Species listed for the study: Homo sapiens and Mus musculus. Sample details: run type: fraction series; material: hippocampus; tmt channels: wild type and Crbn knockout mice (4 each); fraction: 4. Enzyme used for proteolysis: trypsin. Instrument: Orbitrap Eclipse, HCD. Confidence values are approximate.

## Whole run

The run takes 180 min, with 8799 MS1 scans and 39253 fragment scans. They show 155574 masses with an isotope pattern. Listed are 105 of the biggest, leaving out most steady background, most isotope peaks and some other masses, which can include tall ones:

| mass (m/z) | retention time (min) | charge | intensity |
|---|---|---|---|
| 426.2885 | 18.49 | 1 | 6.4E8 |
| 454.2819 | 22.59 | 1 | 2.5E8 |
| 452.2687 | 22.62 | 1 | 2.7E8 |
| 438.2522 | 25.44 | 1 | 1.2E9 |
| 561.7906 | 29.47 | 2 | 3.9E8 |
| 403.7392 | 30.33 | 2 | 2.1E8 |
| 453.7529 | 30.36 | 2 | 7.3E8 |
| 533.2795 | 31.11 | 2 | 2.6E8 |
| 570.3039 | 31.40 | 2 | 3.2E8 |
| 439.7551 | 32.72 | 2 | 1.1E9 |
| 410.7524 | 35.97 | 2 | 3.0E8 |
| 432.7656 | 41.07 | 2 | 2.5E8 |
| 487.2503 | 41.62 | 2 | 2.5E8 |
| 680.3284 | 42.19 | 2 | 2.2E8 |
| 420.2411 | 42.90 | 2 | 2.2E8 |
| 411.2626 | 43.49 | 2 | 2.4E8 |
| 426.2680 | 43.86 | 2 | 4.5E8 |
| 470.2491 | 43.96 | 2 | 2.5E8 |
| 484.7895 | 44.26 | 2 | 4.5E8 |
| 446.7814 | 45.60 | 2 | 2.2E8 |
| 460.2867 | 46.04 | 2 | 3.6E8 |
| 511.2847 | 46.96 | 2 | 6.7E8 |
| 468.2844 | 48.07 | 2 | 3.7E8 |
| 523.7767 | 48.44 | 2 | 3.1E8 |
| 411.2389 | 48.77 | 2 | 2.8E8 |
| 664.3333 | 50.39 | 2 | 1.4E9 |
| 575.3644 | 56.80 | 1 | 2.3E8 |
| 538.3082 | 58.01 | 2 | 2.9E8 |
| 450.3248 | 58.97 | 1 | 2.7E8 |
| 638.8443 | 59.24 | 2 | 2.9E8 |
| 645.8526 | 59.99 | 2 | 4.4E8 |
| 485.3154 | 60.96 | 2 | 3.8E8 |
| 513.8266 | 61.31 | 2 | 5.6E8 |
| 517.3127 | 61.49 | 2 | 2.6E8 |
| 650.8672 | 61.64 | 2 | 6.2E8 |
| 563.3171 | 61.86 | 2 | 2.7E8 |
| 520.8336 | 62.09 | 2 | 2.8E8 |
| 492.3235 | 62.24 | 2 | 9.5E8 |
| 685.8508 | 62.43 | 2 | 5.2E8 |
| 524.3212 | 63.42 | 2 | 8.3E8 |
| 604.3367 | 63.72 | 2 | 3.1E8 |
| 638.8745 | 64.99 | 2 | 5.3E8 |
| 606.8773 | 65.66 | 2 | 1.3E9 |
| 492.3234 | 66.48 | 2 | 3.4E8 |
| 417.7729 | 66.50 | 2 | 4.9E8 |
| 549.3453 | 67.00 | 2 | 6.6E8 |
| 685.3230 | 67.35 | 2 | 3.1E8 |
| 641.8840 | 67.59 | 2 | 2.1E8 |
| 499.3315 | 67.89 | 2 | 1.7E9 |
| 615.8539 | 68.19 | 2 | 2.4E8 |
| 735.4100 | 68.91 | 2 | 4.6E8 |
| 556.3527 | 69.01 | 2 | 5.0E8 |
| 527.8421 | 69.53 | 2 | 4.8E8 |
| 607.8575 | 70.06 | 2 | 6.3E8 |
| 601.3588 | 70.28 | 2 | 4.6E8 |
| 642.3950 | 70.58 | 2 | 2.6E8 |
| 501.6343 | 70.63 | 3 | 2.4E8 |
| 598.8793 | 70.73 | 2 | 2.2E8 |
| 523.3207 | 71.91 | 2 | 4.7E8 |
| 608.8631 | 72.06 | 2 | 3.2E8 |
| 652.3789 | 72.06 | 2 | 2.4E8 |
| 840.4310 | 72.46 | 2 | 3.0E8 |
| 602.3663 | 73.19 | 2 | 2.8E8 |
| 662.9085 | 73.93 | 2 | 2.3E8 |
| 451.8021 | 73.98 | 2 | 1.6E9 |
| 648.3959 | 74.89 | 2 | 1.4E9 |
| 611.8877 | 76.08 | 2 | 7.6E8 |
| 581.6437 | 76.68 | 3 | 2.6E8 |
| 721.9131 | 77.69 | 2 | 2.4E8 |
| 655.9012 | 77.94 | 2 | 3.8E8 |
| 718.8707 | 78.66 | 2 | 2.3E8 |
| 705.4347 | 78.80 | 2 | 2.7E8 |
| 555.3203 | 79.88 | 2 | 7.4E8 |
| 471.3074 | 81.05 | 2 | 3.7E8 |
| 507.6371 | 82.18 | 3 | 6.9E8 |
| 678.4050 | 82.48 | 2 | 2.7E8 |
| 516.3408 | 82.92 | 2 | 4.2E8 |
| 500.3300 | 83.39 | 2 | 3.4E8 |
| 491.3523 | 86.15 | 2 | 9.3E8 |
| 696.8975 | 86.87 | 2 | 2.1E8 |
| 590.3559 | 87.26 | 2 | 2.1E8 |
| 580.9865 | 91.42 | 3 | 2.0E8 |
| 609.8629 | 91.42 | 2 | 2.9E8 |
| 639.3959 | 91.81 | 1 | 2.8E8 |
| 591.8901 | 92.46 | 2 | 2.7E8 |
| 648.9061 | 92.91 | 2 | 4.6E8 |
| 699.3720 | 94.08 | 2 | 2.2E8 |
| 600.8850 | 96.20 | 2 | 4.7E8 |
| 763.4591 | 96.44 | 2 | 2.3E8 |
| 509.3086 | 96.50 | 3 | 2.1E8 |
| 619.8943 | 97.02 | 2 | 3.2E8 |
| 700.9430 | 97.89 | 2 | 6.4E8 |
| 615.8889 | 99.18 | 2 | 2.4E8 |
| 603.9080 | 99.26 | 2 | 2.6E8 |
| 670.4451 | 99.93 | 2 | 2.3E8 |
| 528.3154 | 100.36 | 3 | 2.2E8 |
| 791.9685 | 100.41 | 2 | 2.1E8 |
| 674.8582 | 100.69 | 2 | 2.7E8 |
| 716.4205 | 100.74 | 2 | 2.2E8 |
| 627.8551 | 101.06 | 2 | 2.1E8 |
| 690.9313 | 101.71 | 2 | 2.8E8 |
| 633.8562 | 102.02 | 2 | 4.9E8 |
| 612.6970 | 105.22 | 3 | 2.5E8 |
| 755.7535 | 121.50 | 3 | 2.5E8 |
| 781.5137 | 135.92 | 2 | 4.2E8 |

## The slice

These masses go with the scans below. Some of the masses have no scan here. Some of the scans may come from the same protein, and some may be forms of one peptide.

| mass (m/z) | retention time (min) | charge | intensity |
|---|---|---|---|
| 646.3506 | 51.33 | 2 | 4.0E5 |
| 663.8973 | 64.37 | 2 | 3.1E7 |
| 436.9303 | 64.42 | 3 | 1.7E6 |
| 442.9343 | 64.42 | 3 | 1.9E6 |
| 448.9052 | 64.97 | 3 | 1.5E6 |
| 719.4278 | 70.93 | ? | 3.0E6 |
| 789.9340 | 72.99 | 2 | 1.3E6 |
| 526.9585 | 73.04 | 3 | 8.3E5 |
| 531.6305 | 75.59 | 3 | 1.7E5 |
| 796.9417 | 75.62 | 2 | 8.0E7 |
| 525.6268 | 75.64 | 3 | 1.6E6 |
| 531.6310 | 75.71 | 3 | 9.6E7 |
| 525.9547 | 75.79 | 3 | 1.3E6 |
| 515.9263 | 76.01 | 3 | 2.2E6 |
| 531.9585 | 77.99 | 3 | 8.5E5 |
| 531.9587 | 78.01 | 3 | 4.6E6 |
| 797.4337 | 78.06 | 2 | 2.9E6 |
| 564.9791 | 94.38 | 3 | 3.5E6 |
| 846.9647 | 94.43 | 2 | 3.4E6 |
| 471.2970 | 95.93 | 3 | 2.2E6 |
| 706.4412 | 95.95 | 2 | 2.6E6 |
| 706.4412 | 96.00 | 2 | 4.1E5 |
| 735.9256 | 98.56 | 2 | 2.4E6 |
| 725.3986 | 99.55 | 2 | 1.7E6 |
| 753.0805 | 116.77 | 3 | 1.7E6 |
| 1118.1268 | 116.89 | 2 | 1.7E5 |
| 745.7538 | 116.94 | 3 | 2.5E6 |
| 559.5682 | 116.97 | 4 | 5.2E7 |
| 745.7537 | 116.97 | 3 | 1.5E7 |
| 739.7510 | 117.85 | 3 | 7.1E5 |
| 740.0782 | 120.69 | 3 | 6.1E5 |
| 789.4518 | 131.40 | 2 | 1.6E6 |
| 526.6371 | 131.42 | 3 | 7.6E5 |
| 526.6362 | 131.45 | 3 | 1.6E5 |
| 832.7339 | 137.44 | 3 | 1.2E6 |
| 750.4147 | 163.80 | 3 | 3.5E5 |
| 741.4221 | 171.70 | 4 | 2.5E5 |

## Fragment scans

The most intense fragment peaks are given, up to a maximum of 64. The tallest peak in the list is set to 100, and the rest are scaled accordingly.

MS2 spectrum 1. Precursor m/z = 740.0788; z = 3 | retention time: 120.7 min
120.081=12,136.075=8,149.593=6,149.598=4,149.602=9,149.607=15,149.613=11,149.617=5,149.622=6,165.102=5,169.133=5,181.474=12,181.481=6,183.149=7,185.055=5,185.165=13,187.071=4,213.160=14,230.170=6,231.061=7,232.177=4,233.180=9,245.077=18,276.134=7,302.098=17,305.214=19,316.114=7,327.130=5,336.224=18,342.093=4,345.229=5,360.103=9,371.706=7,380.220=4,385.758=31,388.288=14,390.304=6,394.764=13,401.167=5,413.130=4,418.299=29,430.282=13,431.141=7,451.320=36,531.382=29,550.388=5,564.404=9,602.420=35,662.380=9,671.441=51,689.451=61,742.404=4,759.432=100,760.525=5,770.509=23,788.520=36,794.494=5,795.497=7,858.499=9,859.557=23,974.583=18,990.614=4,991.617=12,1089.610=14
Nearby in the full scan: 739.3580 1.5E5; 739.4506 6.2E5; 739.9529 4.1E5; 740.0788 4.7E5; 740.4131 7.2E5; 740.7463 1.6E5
Matched peaks:
y1	451.32
y3	662.38
y4	759.43
y4++	380.22
y5	858.50
b1	418.30
b2	531.38
b3	602.42
b4	689.45
b5	788.52
b6	859.56
b7	974.58
b8	1089.61
y4-NH3	742.40
y4-NH3++	371.71
b4-H2O	671.44
b5-H2O	770.51
a1	390.30
a5	760.53
AD internal	187.07
DD internal	231.06
DE internal	245.08
ADD internal	302.10
DEA internal	316.11
DDE-H2O internal	342.09
DDE internal	360.10
VADD internal	401.17
ADDE internal	431.14
tag ion	305.21
Possible peptides:
1. [TMTpro]-LIASVADDEAAVPNN[Ammonia-loss]K[TMTpro] - very weak, 35%
2. [TMTpro]-LIASVADDEAAVPN[Ammonia-loss]NK[TMTpro] - very weak, 35%

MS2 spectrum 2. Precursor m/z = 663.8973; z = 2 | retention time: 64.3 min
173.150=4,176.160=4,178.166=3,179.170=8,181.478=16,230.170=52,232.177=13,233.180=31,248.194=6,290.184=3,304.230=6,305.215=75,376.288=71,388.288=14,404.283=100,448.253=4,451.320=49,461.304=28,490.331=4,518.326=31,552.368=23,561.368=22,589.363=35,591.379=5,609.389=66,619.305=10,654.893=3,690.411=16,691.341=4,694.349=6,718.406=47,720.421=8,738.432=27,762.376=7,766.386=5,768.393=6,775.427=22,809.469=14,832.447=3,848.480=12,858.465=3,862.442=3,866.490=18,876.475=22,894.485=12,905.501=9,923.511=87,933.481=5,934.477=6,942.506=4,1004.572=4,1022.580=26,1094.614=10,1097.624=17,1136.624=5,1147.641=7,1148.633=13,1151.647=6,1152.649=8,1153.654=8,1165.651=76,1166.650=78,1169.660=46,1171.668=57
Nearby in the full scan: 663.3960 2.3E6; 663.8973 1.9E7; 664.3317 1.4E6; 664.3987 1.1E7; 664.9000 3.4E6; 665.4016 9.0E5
Matched peaks:
y1	451.32
y2	552.37
y3	609.39
y4	738.43
y5	809.47
y6	866.49
y7	923.51
b1	404.28
b2	461.30
b3	518.33
b4	589.36
b5	718.41
b6	775.43
b7	876.48
y3-H2O	591.38
y4-H2O	720.42
y6-H2O	848.48
y7-H2O	905.50
b7-H2O	858.47
a1	376.29
a3	490.33
a4	561.37
a5	690.41
parent-H2O++	654.89
tag ion	305.22
Possible peptides:
1. [TMTpro]-VGGAEGTK[TMTpro] - very strong, 99%

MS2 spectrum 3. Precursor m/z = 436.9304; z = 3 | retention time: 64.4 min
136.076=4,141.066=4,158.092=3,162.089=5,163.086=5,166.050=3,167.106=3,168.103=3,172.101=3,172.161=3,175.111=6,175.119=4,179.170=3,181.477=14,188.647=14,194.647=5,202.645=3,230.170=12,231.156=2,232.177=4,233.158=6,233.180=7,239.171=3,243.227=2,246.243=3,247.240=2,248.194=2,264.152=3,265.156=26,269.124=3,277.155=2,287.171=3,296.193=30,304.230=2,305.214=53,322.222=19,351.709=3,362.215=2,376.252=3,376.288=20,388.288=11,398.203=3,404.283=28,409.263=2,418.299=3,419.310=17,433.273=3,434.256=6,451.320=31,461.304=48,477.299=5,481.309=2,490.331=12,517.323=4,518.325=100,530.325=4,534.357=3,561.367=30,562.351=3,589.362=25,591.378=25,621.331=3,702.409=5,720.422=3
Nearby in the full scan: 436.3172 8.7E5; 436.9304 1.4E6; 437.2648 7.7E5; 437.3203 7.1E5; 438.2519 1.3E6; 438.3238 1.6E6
Relative to scan 2, this peptide measures about 18.01 Da lighter. The peaks in common include scan 2's b1, b2, b3, b4 and y1. Moved by the same mass: scan 2's y2 to 534.36, y3 to 591.38, y4 to 720.42.
Matched peaks:
y1	451.32
y2	534.36
y3	591.38
y3++	296.19
y4	720.42
b1	404.28
b2	461.30
b3	518.33
b4	589.36
y4-H2O	702.41
y4-H2O++	351.71
a1	376.29
a3	490.33
a4	561.37
GT[Dehydrated] internal	141.07
tag ion	305.21
Possible peptides:
1. [TMTpro]-VGGAEGT[Dehydrated]K[TMTpro] - strong, 90%

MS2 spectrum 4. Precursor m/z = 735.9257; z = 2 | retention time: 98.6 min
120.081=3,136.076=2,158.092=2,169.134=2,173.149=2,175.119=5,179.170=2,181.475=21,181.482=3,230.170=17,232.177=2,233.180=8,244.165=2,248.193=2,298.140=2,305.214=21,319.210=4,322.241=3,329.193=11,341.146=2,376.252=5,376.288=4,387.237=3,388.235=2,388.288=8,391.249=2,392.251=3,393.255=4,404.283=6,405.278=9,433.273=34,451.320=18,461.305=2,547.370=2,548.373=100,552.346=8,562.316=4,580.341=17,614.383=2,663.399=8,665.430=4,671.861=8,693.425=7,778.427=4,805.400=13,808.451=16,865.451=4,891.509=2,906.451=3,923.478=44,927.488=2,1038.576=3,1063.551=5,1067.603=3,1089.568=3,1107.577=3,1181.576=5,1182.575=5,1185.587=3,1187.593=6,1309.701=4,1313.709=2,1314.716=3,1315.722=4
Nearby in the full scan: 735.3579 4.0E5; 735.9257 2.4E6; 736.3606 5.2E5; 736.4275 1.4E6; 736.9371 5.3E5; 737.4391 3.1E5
Matched peaks:
y1	451.32
y2	548.37
y3	663.40
y4	778.43
y5	891.51
y6	1038.58
b1	433.27
b2	580.34
b3	693.43
b4	808.45
b5	923.48
b5-NH3	906.45
a1	405.28
a2	552.35
a3	665.43
F immonium	120.08
tag ion	305.21
Possible peptides:
1. [TMTpro]-QFLDDPK[TMTpro] - very strong, 99%

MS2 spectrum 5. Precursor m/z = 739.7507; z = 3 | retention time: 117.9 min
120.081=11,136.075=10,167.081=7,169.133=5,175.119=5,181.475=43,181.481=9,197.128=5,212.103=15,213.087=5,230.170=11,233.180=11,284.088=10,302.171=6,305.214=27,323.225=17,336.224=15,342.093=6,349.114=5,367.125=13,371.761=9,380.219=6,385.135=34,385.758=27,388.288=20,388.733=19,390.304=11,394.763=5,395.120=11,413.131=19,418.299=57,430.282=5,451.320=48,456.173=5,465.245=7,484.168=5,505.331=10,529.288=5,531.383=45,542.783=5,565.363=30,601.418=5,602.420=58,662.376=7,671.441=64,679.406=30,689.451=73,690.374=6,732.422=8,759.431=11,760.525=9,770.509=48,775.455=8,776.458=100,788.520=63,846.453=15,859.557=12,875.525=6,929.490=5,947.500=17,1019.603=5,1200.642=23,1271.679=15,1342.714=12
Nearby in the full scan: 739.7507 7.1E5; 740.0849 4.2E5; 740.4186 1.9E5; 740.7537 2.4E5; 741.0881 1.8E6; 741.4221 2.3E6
Matched peaks:
y1	451.32
y2	565.36
y3	679.41
y4	776.46
y4++	388.73
y5	875.53
b1	418.30
b2	531.38
b3	602.42
b4	689.45
b5	788.52
b6	859.56
b9	1200.64
b10	1271.68
b11	1342.71
y3-NH3	662.38
y4-NH3	759.43
y4-NH3++	380.22
b4-H2O	671.44
b5-H2O	770.51
a1	390.30
a5	760.53
VP-CO internal	169.13
VP internal	197.13
PN internal	212.10
ADD[Dehydrated] internal	284.09
DD[Dehydrated]E internal	342.09
ADD[Dehydrated]E internal	413.13
tag ion	305.21
Possible peptides:
1. [TMTpro]-LIASVADD[Dehydrated]EAAVPNNK[TMTpro] - very weak, 35%
2. [TMTpro]-LIASVAD[Dehydrated]DEAAVPNNK[TMTpro] - very weak, 35%
3. [TMTpro]-LIASVADDE[Dehydrated]AAVPNNK[TMTpro] - very weak, 20%

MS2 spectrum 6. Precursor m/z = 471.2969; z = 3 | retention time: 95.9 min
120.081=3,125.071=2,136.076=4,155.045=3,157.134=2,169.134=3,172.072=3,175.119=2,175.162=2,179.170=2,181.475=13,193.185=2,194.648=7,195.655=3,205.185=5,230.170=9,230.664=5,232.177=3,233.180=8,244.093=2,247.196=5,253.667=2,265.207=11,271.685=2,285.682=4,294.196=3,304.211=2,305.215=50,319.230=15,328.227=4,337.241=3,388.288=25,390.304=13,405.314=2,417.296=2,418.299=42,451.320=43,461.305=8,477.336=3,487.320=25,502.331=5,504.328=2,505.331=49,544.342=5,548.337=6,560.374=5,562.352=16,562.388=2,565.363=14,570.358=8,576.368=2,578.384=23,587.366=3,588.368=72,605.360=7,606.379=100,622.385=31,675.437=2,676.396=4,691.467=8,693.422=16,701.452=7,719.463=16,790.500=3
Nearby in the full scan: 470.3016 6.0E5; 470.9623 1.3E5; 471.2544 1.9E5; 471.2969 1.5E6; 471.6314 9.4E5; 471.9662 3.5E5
Matched peaks:
y1	451.32
y2	565.36
y3	622.39
y4	693.42
b1	418.30
b2	505.33
b3	606.38
b4	719.46
b5	790.50
y2-NH3	548.34
y3-NH3	605.36
y4-NH3	676.40
b2-H2O	487.32
b3-H2O	588.37
b4-H2O	701.45
a1	390.30
a2	477.34
a3	578.38
a4	691.47
GN internal	172.07
tag ion	305.22
Possible peptides:
1. [TMTpro]-LSTIAGNK[TMTpro] - very strong, 99%

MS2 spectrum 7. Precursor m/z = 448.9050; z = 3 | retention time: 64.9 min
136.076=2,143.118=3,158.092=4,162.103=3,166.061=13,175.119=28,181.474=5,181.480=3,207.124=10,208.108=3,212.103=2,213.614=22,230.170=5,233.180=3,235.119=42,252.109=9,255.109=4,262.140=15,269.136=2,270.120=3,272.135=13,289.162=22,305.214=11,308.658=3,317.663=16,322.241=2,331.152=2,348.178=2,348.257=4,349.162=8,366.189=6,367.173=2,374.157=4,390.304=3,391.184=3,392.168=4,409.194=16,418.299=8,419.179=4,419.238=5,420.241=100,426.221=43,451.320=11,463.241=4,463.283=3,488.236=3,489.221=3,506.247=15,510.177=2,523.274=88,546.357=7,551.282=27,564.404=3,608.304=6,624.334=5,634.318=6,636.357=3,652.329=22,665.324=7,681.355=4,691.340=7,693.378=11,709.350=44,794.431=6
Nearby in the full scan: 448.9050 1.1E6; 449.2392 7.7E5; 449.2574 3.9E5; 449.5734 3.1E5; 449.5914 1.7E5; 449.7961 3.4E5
Matched peaks:
y1	175.12
y2	289.16
y3	426.22
y3++	213.61
y4	523.27
y4++	262.14
y5	636.36
y6	693.38
y7	794.43
y8++	463.24
b1	420.24
b2	551.28
b3	652.33
b4	709.35
y1-NH3	158.09
y2-NH3	272.14
y3-NH3	409.19
y4-NH3	506.25
b3-H2O	634.32
b4-H2O	691.34
a3	624.33
a4	681.36
PH-CO internal	207.12
PH internal	235.12
HN internal	252.11
PHN internal	349.16
tag ion	305.21
Possible peptides:
1. [TMTpro]-DMTGLPHNR - very strong, 99%

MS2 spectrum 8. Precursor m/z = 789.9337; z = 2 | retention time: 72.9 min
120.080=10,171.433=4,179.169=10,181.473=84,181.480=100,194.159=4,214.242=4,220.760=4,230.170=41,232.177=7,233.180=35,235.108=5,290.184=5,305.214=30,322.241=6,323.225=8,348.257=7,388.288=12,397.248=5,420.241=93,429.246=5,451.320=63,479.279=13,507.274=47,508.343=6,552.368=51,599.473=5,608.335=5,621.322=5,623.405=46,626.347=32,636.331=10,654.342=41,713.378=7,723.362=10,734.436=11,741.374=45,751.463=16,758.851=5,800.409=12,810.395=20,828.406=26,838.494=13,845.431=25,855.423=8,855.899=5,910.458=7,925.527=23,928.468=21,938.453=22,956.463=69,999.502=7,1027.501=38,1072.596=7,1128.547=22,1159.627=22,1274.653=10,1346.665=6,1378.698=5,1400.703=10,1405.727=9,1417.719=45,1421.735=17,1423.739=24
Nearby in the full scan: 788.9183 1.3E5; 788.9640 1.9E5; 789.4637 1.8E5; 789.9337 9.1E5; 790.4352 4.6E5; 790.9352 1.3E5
Matched peaks:
y1	451.32
y2	552.37
y3	623.41
y4	751.46
y5	838.49
y6	925.53
y7	1072.60
y8	1159.63
b1	420.24
b2	507.27
b3	654.34
b4	741.37
b5	828.41
b6	956.46
b7	1027.50
b8	1128.55
y4-NH3	734.44
b3-H2O	636.33
b4-H2O	723.36
b5-H2O	810.40
b6-H2O	938.45
a2	479.28
a3	626.35
a4	713.38
a5	800.41
a6	928.47
a7	999.50
SF internal	235.11
F immonium	120.08
tag ion	305.21
Possible peptides:
1. [TMTpro]-DSFSSQATK[TMTpro] - very strong, 99%

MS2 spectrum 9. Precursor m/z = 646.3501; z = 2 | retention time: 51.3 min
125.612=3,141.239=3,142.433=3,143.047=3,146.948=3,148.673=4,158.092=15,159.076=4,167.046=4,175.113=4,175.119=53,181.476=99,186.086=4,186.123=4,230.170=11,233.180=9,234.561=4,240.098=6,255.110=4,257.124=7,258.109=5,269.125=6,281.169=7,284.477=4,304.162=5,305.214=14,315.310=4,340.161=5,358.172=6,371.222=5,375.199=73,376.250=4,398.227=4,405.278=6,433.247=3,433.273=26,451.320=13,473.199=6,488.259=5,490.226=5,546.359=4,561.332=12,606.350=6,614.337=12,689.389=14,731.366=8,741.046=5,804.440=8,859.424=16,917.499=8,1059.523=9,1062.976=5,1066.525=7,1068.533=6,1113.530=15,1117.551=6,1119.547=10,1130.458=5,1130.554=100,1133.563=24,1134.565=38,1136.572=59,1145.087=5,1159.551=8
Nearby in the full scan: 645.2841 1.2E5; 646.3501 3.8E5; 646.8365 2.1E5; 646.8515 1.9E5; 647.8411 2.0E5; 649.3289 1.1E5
Matched peaks:
y1	175.12
y2	304.16
y3	375.20
y4	490.23
y6	731.37
y7	859.42
b1	433.27
b2	561.33
b3	689.39
b5	917.50
y1-NH3	158.09
y3-NH3	358.17
y4-NH3	473.20
a1	405.28
tag ion	305.21
Possible peptides:
1. [TMTpro]-QQQLDAER - very strong, 99%

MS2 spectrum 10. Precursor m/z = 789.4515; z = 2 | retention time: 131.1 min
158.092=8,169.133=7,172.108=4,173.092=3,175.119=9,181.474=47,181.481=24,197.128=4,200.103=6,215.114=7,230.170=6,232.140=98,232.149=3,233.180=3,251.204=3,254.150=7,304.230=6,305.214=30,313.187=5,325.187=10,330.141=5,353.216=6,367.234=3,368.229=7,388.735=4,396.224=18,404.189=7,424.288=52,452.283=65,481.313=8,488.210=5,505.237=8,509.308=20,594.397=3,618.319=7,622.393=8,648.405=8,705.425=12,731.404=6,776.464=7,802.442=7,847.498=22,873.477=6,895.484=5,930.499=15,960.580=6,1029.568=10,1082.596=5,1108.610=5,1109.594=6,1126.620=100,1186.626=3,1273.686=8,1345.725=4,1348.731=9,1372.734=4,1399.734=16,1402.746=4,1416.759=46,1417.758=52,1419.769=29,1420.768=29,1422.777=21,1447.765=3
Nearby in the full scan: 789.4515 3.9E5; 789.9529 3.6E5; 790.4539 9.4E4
Matched peaks:
y1	175.12
y2	232.14
y4	404.19
y5	505.24
y6	618.32
y7	731.40
y8	802.44
y9	873.48
y10	930.50
y11	1029.57
y12	1126.62
b1	452.28
b3	648.41
b4	705.43
b5	776.46
b6	847.50
b7	960.58
y1-NH3	158.09
y2-NH3	215.11
y3-NH3	330.14
y5-NH3	488.21
y12-H2O	1108.61
y12-NH3	1109.59
a1	424.29
PV-CO internal	169.13
PV internal	197.13
GAA internal	200.10
PVG internal	254.15
GAAL internal	313.19
PVGA internal	325.19
PVGAA internal	396.22
PVGAAL internal	509.31
tag ion	305.21
Possible peptides:
1. [TMTpro]-FPVGAALLTGDGR - very strong, 99%

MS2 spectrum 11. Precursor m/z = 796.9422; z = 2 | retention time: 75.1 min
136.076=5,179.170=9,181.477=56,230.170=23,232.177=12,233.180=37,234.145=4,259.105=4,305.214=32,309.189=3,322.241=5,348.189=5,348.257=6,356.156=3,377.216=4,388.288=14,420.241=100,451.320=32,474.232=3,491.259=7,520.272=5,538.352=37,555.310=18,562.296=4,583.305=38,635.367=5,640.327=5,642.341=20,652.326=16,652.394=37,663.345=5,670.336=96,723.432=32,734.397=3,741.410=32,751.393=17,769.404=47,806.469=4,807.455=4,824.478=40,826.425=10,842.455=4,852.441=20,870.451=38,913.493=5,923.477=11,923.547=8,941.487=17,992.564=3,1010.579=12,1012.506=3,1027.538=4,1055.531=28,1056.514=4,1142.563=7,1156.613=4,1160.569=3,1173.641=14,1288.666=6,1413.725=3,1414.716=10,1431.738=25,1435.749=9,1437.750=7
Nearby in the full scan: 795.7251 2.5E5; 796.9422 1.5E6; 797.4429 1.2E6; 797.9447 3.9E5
Matched peaks:
y1	451.32
y2	538.35
y3	652.39
y4	723.43
y5	824.48
y6	923.55
y7	1010.58
y8	1173.64
b1	420.24
b2	583.31
b3	670.34
b4	769.40
b5	870.45
b6	941.49
b7	1055.53
b8	1142.56
y3-NH3	635.37
y5-H2O	806.47
y5-NH3	807.46
y7-H2O	992.56
y8-NH3	1156.61
b3-H2O	652.33
b4-H2O	751.39
b5-H2O	852.44
b6-H2O	923.48
a2	555.31
a3	642.34
a4	741.41
a5	842.46
a6	913.49
a7	1027.54
Y immonium	136.08
tag ion	305.21
Possible peptides:
1. [TMTpro]-DYSVTANSK[TMTpro] - very strong, 99%

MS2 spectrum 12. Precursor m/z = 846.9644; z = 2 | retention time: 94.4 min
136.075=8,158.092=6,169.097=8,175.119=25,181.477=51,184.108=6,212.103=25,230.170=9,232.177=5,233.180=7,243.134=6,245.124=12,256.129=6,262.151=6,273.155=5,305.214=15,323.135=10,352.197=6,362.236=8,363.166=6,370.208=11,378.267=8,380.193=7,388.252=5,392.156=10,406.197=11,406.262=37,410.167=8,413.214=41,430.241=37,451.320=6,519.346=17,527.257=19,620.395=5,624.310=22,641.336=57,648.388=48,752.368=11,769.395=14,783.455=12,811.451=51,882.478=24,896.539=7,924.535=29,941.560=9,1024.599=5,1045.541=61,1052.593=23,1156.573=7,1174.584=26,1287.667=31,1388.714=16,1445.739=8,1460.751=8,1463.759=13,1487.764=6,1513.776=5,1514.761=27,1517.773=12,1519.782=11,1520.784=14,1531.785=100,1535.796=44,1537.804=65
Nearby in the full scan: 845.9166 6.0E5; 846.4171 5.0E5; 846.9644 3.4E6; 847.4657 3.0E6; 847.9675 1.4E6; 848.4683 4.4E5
Matched peaks:
y1	175.12
y2	262.15
y4	430.24
y6	641.34
y7	769.40
y8	882.48
y9	1045.54
y10	1174.58
y11	1287.67
b1	406.26
b2	519.35
b3	648.39
b4	811.45
b5	924.54
b6	1052.59
y1-NH3	158.09
y2-NH3	245.12
y4-NH3	413.21
y5-NH3	527.26
y6-NH3	624.31
y7-NH3	752.37
y10-H2O	1156.57
a1	378.27
a3	620.40
a4	783.46
a5	896.54
a6	1024.60
PA internal	169.10
PN-CO internal	184.11
PN internal	212.10
IE internal	243.13
PAS internal	256.13
PNPA internal	380.19
IEY internal	406.20
Y immonium	136.08
tag ion	305.21
Possible peptides:
1. [TMTpro]-TIEYLQPNPASR - very strong, 99%

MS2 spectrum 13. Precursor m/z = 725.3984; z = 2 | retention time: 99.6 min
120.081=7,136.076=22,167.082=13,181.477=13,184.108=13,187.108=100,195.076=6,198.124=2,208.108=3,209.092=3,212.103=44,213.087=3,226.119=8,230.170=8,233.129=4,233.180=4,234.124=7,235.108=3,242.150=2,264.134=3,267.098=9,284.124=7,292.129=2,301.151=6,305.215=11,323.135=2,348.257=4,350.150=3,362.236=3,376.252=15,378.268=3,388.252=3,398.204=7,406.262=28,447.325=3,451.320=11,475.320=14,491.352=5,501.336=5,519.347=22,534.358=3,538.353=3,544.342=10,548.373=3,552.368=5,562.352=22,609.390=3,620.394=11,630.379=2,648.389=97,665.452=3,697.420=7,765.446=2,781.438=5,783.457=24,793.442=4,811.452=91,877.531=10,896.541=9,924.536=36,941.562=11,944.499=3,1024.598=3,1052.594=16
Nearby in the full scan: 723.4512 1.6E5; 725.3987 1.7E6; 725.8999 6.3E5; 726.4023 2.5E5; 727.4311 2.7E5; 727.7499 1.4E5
Compared with scan 12, this peptide measures about 243.13 Da lighter. The peaks in common include scan 12's b1, b2, b3, b4, b5 and b6. Moved by the same mass: scan 12's y4 to 187.11 (y2 here), y6 to 398.20 (y4 here).
Matched peaks:
y2	187.11
y3	301.15
y4	398.20
b1	406.26
b2	519.35
b3	648.39
b4	811.45
b5	924.54
b6	1052.59
y3-NH3	284.12
b2-H2O	501.34
b3-H2O	630.38
b4-H2O	793.44
a1	378.27
a2	491.35
a3	620.39
a4	783.46
a5	896.54
a6	1024.60
PN-CO internal	184.11
QP-CO internal	198.12
PN internal	212.10
QP internal	226.12
LQ internal	242.15
Y immonium	136.08
tag ion	305.22
Possible peptides:
1. [TMTpro]-TIEYLQPNPA - very strong, 99%

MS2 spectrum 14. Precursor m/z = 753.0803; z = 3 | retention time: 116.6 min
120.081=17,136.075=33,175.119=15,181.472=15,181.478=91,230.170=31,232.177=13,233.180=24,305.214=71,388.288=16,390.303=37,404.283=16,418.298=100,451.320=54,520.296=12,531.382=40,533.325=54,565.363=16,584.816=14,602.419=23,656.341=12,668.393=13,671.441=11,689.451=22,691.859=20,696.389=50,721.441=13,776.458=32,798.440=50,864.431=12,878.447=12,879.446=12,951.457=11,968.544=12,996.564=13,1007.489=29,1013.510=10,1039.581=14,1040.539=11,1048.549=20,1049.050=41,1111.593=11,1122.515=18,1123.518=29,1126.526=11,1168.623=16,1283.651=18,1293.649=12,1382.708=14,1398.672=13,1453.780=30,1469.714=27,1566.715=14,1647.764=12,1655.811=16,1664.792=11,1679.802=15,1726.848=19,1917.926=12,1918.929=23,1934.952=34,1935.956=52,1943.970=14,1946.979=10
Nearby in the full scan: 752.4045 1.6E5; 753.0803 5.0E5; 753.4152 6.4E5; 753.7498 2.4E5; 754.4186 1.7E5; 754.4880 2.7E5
Matched peaks: no assignments
Possible peptides: none found

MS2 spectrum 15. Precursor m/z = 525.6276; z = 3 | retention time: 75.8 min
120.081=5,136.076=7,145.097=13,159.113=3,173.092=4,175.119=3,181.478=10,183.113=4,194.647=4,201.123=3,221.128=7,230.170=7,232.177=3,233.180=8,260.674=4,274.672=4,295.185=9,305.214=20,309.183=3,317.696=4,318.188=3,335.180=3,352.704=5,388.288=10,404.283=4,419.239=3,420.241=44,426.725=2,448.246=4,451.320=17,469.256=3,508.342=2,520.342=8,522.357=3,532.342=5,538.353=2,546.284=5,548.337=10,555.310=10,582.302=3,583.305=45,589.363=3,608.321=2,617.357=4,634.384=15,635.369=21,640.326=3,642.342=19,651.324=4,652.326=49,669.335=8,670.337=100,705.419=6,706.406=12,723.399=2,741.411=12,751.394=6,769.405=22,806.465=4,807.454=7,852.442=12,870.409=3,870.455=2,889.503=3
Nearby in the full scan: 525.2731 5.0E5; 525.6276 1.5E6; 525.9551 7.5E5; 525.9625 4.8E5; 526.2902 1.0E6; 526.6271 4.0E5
Against scan 11, the neutral mass is about 18.01 Da lighter. The peaks in common include that scan's b1, b2, b3, b4, b5 and y1. Moved by the same mass: that scan's y2 to 520.34, y3 to 634.38, y4 to 705.42, y5 to 806.47.
Matched peaks:
y1	451.32
y2	520.34
y2++	260.67
y3	634.38
y3++	317.70
y4	705.42
y5	806.47
b1	420.24
b2	583.31
b3	670.34
b4	769.41
b5	870.46
y3-NH3	617.36
y3-NH3++	309.18
b3-H2O	652.33
b4-H2O	751.39
b5-H2O	852.44
a2	555.31
a3	642.34
a4	741.41
TA-CO internal	145.10
TA internal	173.09
VT-H2O internal	183.11
VT internal	201.12
Y immonium	136.08
tag ion	305.21
Possible peptides:
1. [TMTpro]-DYSVTANS[Dehydrated]K[TMTpro] - strong, 90%

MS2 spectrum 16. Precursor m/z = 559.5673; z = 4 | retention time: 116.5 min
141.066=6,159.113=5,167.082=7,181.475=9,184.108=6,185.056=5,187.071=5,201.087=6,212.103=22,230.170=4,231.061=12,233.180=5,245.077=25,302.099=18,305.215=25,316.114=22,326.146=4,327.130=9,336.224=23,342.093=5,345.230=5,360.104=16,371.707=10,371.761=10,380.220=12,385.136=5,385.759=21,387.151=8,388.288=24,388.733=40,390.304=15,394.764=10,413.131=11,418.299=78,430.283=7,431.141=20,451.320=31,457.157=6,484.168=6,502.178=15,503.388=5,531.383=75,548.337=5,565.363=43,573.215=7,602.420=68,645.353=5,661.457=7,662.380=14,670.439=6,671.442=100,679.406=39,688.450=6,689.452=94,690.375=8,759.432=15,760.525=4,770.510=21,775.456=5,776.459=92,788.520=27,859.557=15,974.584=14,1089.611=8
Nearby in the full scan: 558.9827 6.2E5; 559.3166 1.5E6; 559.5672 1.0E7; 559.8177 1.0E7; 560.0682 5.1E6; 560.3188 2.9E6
Matched peaks:
y1	451.32
y2	565.36
y3	679.41
y4	776.46
y4++	388.73
b1	418.30
b2	531.38
b3	602.42
b4	689.45
b5	788.52
b6	859.56
b7	974.58
b8	1089.61
y2-NH3	548.34
y3-NH3	662.38
y4-NH3	759.43
y4-NH3++	380.22
b4-H2O	671.44
b5-H2O	770.51
a1	390.30
a2	503.39
a4	661.46
a5	760.53
PN-CO internal	184.11
AD internal	187.07
EA internal	201.09
PN internal	212.10
DD internal	231.06
DE internal	245.08
ADD internal	302.10
DEA internal	316.11
PNN internal	326.15
DDE-H2O internal	342.09
DDE internal	360.10
DEAA internal	387.15
ADDE internal	431.14
tag ion	305.22
Possible peptides:
1. [TMTpro]-LIASVADDEAAVPNNK[TMTpro] - very strong, 99%

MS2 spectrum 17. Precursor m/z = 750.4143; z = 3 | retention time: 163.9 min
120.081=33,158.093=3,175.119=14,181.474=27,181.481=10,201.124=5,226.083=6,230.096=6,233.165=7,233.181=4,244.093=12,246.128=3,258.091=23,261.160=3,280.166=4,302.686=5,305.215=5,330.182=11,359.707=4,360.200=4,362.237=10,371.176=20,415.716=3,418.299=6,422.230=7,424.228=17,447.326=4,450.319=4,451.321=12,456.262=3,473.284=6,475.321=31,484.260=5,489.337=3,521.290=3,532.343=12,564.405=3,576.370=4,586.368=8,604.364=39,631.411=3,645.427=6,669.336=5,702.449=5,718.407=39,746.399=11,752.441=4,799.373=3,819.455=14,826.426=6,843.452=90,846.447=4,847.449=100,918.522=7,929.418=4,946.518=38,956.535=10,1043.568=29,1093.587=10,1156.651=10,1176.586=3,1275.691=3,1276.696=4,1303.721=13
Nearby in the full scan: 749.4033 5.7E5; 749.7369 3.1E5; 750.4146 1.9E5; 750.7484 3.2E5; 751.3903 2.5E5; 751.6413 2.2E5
Matched peaks:
y1	175.12
y3	360.20
y4	473.28
y5	586.37
y6	746.40
y7	843.45
y7++	422.23
y8	956.54
y9	1043.57
y10	1156.65
y11	1303.72
b1	362.24
b2	475.32
b3	604.36
b4	718.41
b5	847.45
b6	946.52
b7	1093.59
y1-NH3	158.09
y7-NH3	826.43
b9-H2O	1275.69
a2	447.33
a3	576.37
a5	819.46
a6	918.52
LS internal	201.12
EN-H2O internal	226.08
PC[Carbamidomethyl]-CO internal	230.10
FL-CO internal	233.17
EN internal	244.09
PC[Carbamidomethyl] internal	258.09
FL internal	261.16
LPC[Carbamidomethyl] internal	371.18
LPC[Carbamidomethyl]I internal	484.26
PC[Carbamidomethyl]ILNA internal	669.34
F immonium	120.08
tag ion	305.22
b9-H2O M+1	1276.70
Possible peptides:
1. [TMTpro]-GIENEVFLSLPC[Carbamidomethyl]ILNAR - very strong, 99%

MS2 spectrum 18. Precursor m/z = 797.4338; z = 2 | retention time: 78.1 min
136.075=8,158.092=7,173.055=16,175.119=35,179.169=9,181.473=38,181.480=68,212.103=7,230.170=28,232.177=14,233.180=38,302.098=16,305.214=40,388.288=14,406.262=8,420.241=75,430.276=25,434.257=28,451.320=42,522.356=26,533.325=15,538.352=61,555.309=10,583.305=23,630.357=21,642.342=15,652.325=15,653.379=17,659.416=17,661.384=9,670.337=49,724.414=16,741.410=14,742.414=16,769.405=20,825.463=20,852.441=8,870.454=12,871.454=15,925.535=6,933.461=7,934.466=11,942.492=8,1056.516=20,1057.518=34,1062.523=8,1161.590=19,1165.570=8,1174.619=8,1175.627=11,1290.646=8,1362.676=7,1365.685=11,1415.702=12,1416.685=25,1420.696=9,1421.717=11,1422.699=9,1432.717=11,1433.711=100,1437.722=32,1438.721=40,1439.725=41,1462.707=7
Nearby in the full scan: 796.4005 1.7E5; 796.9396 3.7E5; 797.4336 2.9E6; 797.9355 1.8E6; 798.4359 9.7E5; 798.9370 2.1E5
Compared with scan 11, this peptide measures about 0.98 Da heavier. Recurring here: that scan's b1, b2, b3, b4, b5, y1 and y2. Moved by the same mass: scan 11's b7 to 1056.52, y3 to 653.38, y4 to 724.41, y5 to 825.46, y8 to 1174.62.
Matched peaks:
y1	451.32
y2	538.35
y3	653.38
y4	724.41
y5	825.46
y8	1174.62
b1	420.24
b2	583.31
b3	670.34
b4	769.41
b5	870.45
b7	1056.52
b3-H2O	652.33
b5-H2O	852.44
a2	555.31
a3	642.34
a4	741.41
Y immonium	136.08
tag ion	305.21
y8 M+1	1175.63
Possible peptides:
1. [TMTpro]-DYSVTAN[Deamidated]SK[TMTpro] - very strong, 99%

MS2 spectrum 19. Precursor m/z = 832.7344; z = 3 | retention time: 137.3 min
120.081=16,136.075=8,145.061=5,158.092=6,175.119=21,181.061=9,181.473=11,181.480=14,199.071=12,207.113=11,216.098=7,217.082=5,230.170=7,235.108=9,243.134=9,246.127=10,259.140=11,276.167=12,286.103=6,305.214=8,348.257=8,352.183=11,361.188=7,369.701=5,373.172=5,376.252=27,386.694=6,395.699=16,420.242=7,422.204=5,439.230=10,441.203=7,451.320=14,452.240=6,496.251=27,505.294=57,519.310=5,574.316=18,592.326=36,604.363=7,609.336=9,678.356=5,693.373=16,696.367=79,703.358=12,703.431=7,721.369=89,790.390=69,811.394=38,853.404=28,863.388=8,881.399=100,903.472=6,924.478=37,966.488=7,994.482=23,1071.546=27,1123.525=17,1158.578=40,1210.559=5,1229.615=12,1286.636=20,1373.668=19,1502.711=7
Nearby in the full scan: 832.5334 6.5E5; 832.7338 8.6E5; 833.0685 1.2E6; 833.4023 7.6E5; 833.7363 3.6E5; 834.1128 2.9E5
Matched peaks:
y1	175.12
y2	276.17
y3	439.23
y4	496.25
y5	609.34
y6	696.37
y7	811.39
y8	924.48
y9	1071.55
y10	1158.58
y11	1229.62
y12	1286.64
y13	1373.67
y14	1502.71
b1	376.25
b2	505.29
b3	592.33
b4	721.37
b5	881.40
b6	994.48
b7	1123.53
b8	1210.56
y1-NH3	158.09
y2-NH3	259.14
y3-NH3	422.20
y6-H2O	678.36
b3-H2O	574.32
b4-H2O	703.36
b5-H2O	863.39
a1	348.26
a4	693.37
a5	853.40
a6	966.49
SG internal	145.06
ES-H2O internal	199.07
SF-CO internal	207.11
SGA internal	216.10
ES internal	217.08
SF internal	235.11
LE internal	243.13
DSLG internal	373.17
F immonium	120.08
Y immonium	136.08
tag ion	305.21
Possible peptides:
1. [TMTpro]-AESEC[Carbamidomethyl]LESGASFLDSLGYTR - very strong, 99%

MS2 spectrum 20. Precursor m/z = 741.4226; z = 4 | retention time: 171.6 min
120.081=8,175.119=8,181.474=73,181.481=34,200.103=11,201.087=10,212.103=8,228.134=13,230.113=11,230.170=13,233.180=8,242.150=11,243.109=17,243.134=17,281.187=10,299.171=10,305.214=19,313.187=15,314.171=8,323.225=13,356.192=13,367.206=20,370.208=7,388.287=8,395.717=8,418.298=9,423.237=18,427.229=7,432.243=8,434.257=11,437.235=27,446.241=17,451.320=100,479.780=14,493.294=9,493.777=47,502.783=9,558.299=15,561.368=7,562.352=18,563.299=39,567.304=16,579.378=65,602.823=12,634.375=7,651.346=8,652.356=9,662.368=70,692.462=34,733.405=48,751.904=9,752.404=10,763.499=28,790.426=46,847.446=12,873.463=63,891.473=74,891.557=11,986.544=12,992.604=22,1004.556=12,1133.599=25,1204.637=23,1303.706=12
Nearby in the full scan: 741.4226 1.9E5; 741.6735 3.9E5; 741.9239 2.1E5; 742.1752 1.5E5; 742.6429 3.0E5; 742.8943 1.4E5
Matched peaks:
y1	451.32
y2	579.38
y3	692.46
y4	763.50
y5	891.56
y6	992.60
b1	434.26
b2	563.30
b3	662.37
b4	733.41
b5	790.43
b6	891.47
b7	1004.56
b8	1133.60
b9	1204.64
b10	1303.71
y2-H2O	561.37
y2-NH3	562.35
b6-H2O	873.46
b7-H2O	986.54
a3	634.38
QA internal	200.10
EA internal	201.09
TQ-H2O internal	212.10
VQ internal	228.13
TQ internal	230.11
IQ internal	242.15
QN internal	243.11
LE internal	243.13
AVQ internal	299.17
QAI internal	313.19
LEA internal	314.17
IQN internal	356.19
AVQA internal	370.21
AIQN internal	427.23
tag ion	305.21
Possible peptides:
1. [TMTpro]-EEVAGTLEAVQAIQNITQALQK[TMTpro] - very strong, 99%

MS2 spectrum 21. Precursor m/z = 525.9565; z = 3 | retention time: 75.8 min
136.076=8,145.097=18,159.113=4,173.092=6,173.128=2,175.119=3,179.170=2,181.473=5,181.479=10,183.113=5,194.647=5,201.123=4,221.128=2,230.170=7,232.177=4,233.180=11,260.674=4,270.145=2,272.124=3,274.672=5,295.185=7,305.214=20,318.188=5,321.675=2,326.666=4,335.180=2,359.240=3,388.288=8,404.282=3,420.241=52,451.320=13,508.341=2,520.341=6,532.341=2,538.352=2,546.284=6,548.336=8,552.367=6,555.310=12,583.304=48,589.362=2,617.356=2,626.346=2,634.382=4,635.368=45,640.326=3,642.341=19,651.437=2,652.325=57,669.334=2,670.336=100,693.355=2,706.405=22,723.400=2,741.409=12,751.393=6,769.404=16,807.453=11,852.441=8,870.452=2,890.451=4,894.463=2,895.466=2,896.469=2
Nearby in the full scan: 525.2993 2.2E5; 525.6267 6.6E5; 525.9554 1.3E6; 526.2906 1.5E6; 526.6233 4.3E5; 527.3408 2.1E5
Against scan 11, this peptide measures about 17.02 Da lighter. Recurring here: that scan's b1, b2, b3, b4, b5, y1 and y2. Shifted by that mass: that scan's y3 to 635.37, y4 to 706.41, y5 to 807.45.
Matched peaks:
y1	451.32
y2	538.35
y3	635.37
y3++	318.19
y4	706.41
y5	807.45
b1	420.24
b2	583.30
b3	670.34
b4	769.40
b5	870.45
y2-H2O	520.34
y2-H2O++	260.67
y3-H2O	617.36
b3-H2O	652.33
b4-H2O	751.39
b5-H2O	852.44
a2	555.31
a3	642.34
a4	741.41
TA-CO internal	145.10
TA internal	173.09
VT-CO internal	173.13
VT-H2O internal	183.11
VT internal	201.12
Y immonium	136.08
tag ion	305.21
Possible peptides:
1. [TMTpro]-DYSVTAN[Ammonia-loss]SK[TMTpro] - moderate, 75%

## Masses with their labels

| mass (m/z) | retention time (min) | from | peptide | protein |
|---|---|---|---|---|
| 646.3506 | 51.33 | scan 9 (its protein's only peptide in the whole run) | [TMTpro]-QQQLDAER | Gemin8 (rests on one peptide) |
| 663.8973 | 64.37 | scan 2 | [TMTpro]-VGGAEGTK[TMTpro] | Sh3gl2 (or a close relative) |
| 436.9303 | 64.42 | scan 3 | [TMTpro]-VGGAEGT[Dehydrated]K[TMTpro] | Sh3gl2 (or a close relative) |
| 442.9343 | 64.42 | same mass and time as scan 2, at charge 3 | [TMTpro]-VGGAEGTK[TMTpro] | Sh3gl2 (or a close relative) |
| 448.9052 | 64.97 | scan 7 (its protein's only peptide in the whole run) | [TMTpro]-DMTGLPHNR | Agfg1 (rests on one peptide) |
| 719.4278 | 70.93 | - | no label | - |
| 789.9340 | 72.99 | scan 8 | [TMTpro]-DSFSSQATK[TMTpro] | Wdr91 |
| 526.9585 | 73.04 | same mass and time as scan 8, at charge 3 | [TMTpro]-DSFSSQATK[TMTpro] | Wdr91 |
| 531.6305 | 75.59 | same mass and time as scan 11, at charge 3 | [TMTpro]-DYSVTANSK[TMTpro] | Ldhb |
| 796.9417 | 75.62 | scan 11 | [TMTpro]-DYSVTANSK[TMTpro] | Ldhb |
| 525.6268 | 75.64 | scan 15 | [TMTpro]-DYSVTANS[Dehydrated]K[TMTpro] | Ldhb |
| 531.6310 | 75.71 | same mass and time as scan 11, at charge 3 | [TMTpro]-DYSVTANSK[TMTpro] | Ldhb |
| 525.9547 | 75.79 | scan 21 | [TMTpro]-DYSVTAN[Ammonia-loss]SK[TMTpro] (uncertain) | Ldhb, if the peptide is right |
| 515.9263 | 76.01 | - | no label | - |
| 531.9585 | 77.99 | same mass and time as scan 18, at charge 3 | [TMTpro]-DYSVTAN[Deamidated]SK[TMTpro] | Ldhb |
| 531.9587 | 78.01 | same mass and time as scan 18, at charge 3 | [TMTpro]-DYSVTAN[Deamidated]SK[TMTpro] | Ldhb |
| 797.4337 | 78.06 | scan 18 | [TMTpro]-DYSVTAN[Deamidated]SK[TMTpro] | Ldhb |
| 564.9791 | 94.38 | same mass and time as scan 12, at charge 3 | [TMTpro]-TIEYLQPNPASR | Sh3gl2 (or a close relative) |
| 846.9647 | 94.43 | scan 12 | [TMTpro]-TIEYLQPNPASR | Sh3gl2 (or a close relative) |
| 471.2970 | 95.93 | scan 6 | [TMTpro]-LSTIAGNK[TMTpro] | Arhgap32 |
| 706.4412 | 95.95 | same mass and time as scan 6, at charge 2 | [TMTpro]-LSTIAGNK[TMTpro] | Arhgap32 |
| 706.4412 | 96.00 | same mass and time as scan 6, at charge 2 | [TMTpro]-LSTIAGNK[TMTpro] | Arhgap32 |
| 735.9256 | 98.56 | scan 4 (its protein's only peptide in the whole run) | [TMTpro]-QFLDDPK[TMTpro] | Aif1 (rests on one peptide) |
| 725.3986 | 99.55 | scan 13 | [TMTpro]-TIEYLQPNPA | Sh3gl2 (or a close relative) |
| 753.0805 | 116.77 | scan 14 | no label | - |
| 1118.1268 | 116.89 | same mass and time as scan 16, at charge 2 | [TMTpro]-LIASVADDEAAVPNNK[TMTpro] | Ldhb |
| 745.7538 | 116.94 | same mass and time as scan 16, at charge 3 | [TMTpro]-LIASVADDEAAVPNNK[TMTpro] | Ldhb |
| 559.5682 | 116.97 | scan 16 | [TMTpro]-LIASVADDEAAVPNNK[TMTpro] | Ldhb |
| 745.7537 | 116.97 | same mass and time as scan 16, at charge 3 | [TMTpro]-LIASVADDEAAVPNNK[TMTpro] | Ldhb |
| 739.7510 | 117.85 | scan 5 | [TMTpro]-LIASVADD[Dehydrated]EAAVPNNK[TMTpro] (site uncertain) | Ldhb |
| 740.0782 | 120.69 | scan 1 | [TMTpro]-LIASVADDEAAVPNN[Ammonia-loss]K[TMTpro] (only a guess) | Ldhb, if the peptide is right |
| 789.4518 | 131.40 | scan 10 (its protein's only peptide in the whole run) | [TMTpro]-FPVGAALLTGDGR | Cda (rests on one peptide) |
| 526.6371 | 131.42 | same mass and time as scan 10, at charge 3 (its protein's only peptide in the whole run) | [TMTpro]-FPVGAALLTGDGR | Cda (rests on one peptide) |
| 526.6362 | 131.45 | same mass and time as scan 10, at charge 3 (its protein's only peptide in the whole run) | [TMTpro]-FPVGAALLTGDGR | Cda (rests on one peptide) |
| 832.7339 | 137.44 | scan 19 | [TMTpro]-AESEC[Carbamidomethyl]LESGASFLDSLGYTR | Arhgap32 |
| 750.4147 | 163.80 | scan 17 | [TMTpro]-GIENEVFLSLPC[Carbamidomethyl]ILNAR | Ldhb |
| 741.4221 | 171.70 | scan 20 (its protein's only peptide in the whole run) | [TMTpro]-EEVAGTLEAVQAIQNITQALQK[TMTpro] | Fcho2 (rests on one peptide) |

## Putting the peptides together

- Scans 2, 3, 12 and 13: 3 peptides of Endophilin-A1 (Sh3gl2, Q62420). These scans cover residues 21-28 and 54-65 of its 352 residues. Each could also come from a close relative.
- Scans 5, 11, 15, 16, 17 and 18: 3 peptides of L-lactate dehydrogenase B chain (Ldhb, P16125). These scans cover residues 8-23, 83-91 and 283-299 of its 334 residues. Scans 1 and 21 may belong here too.
- Scans 6 and 19: 2 peptides of Rho GTPase-activating protein 32 (Arhgap32, Q811P8). These scans cover residues 222-229 and 807-826 of its 2089 residues.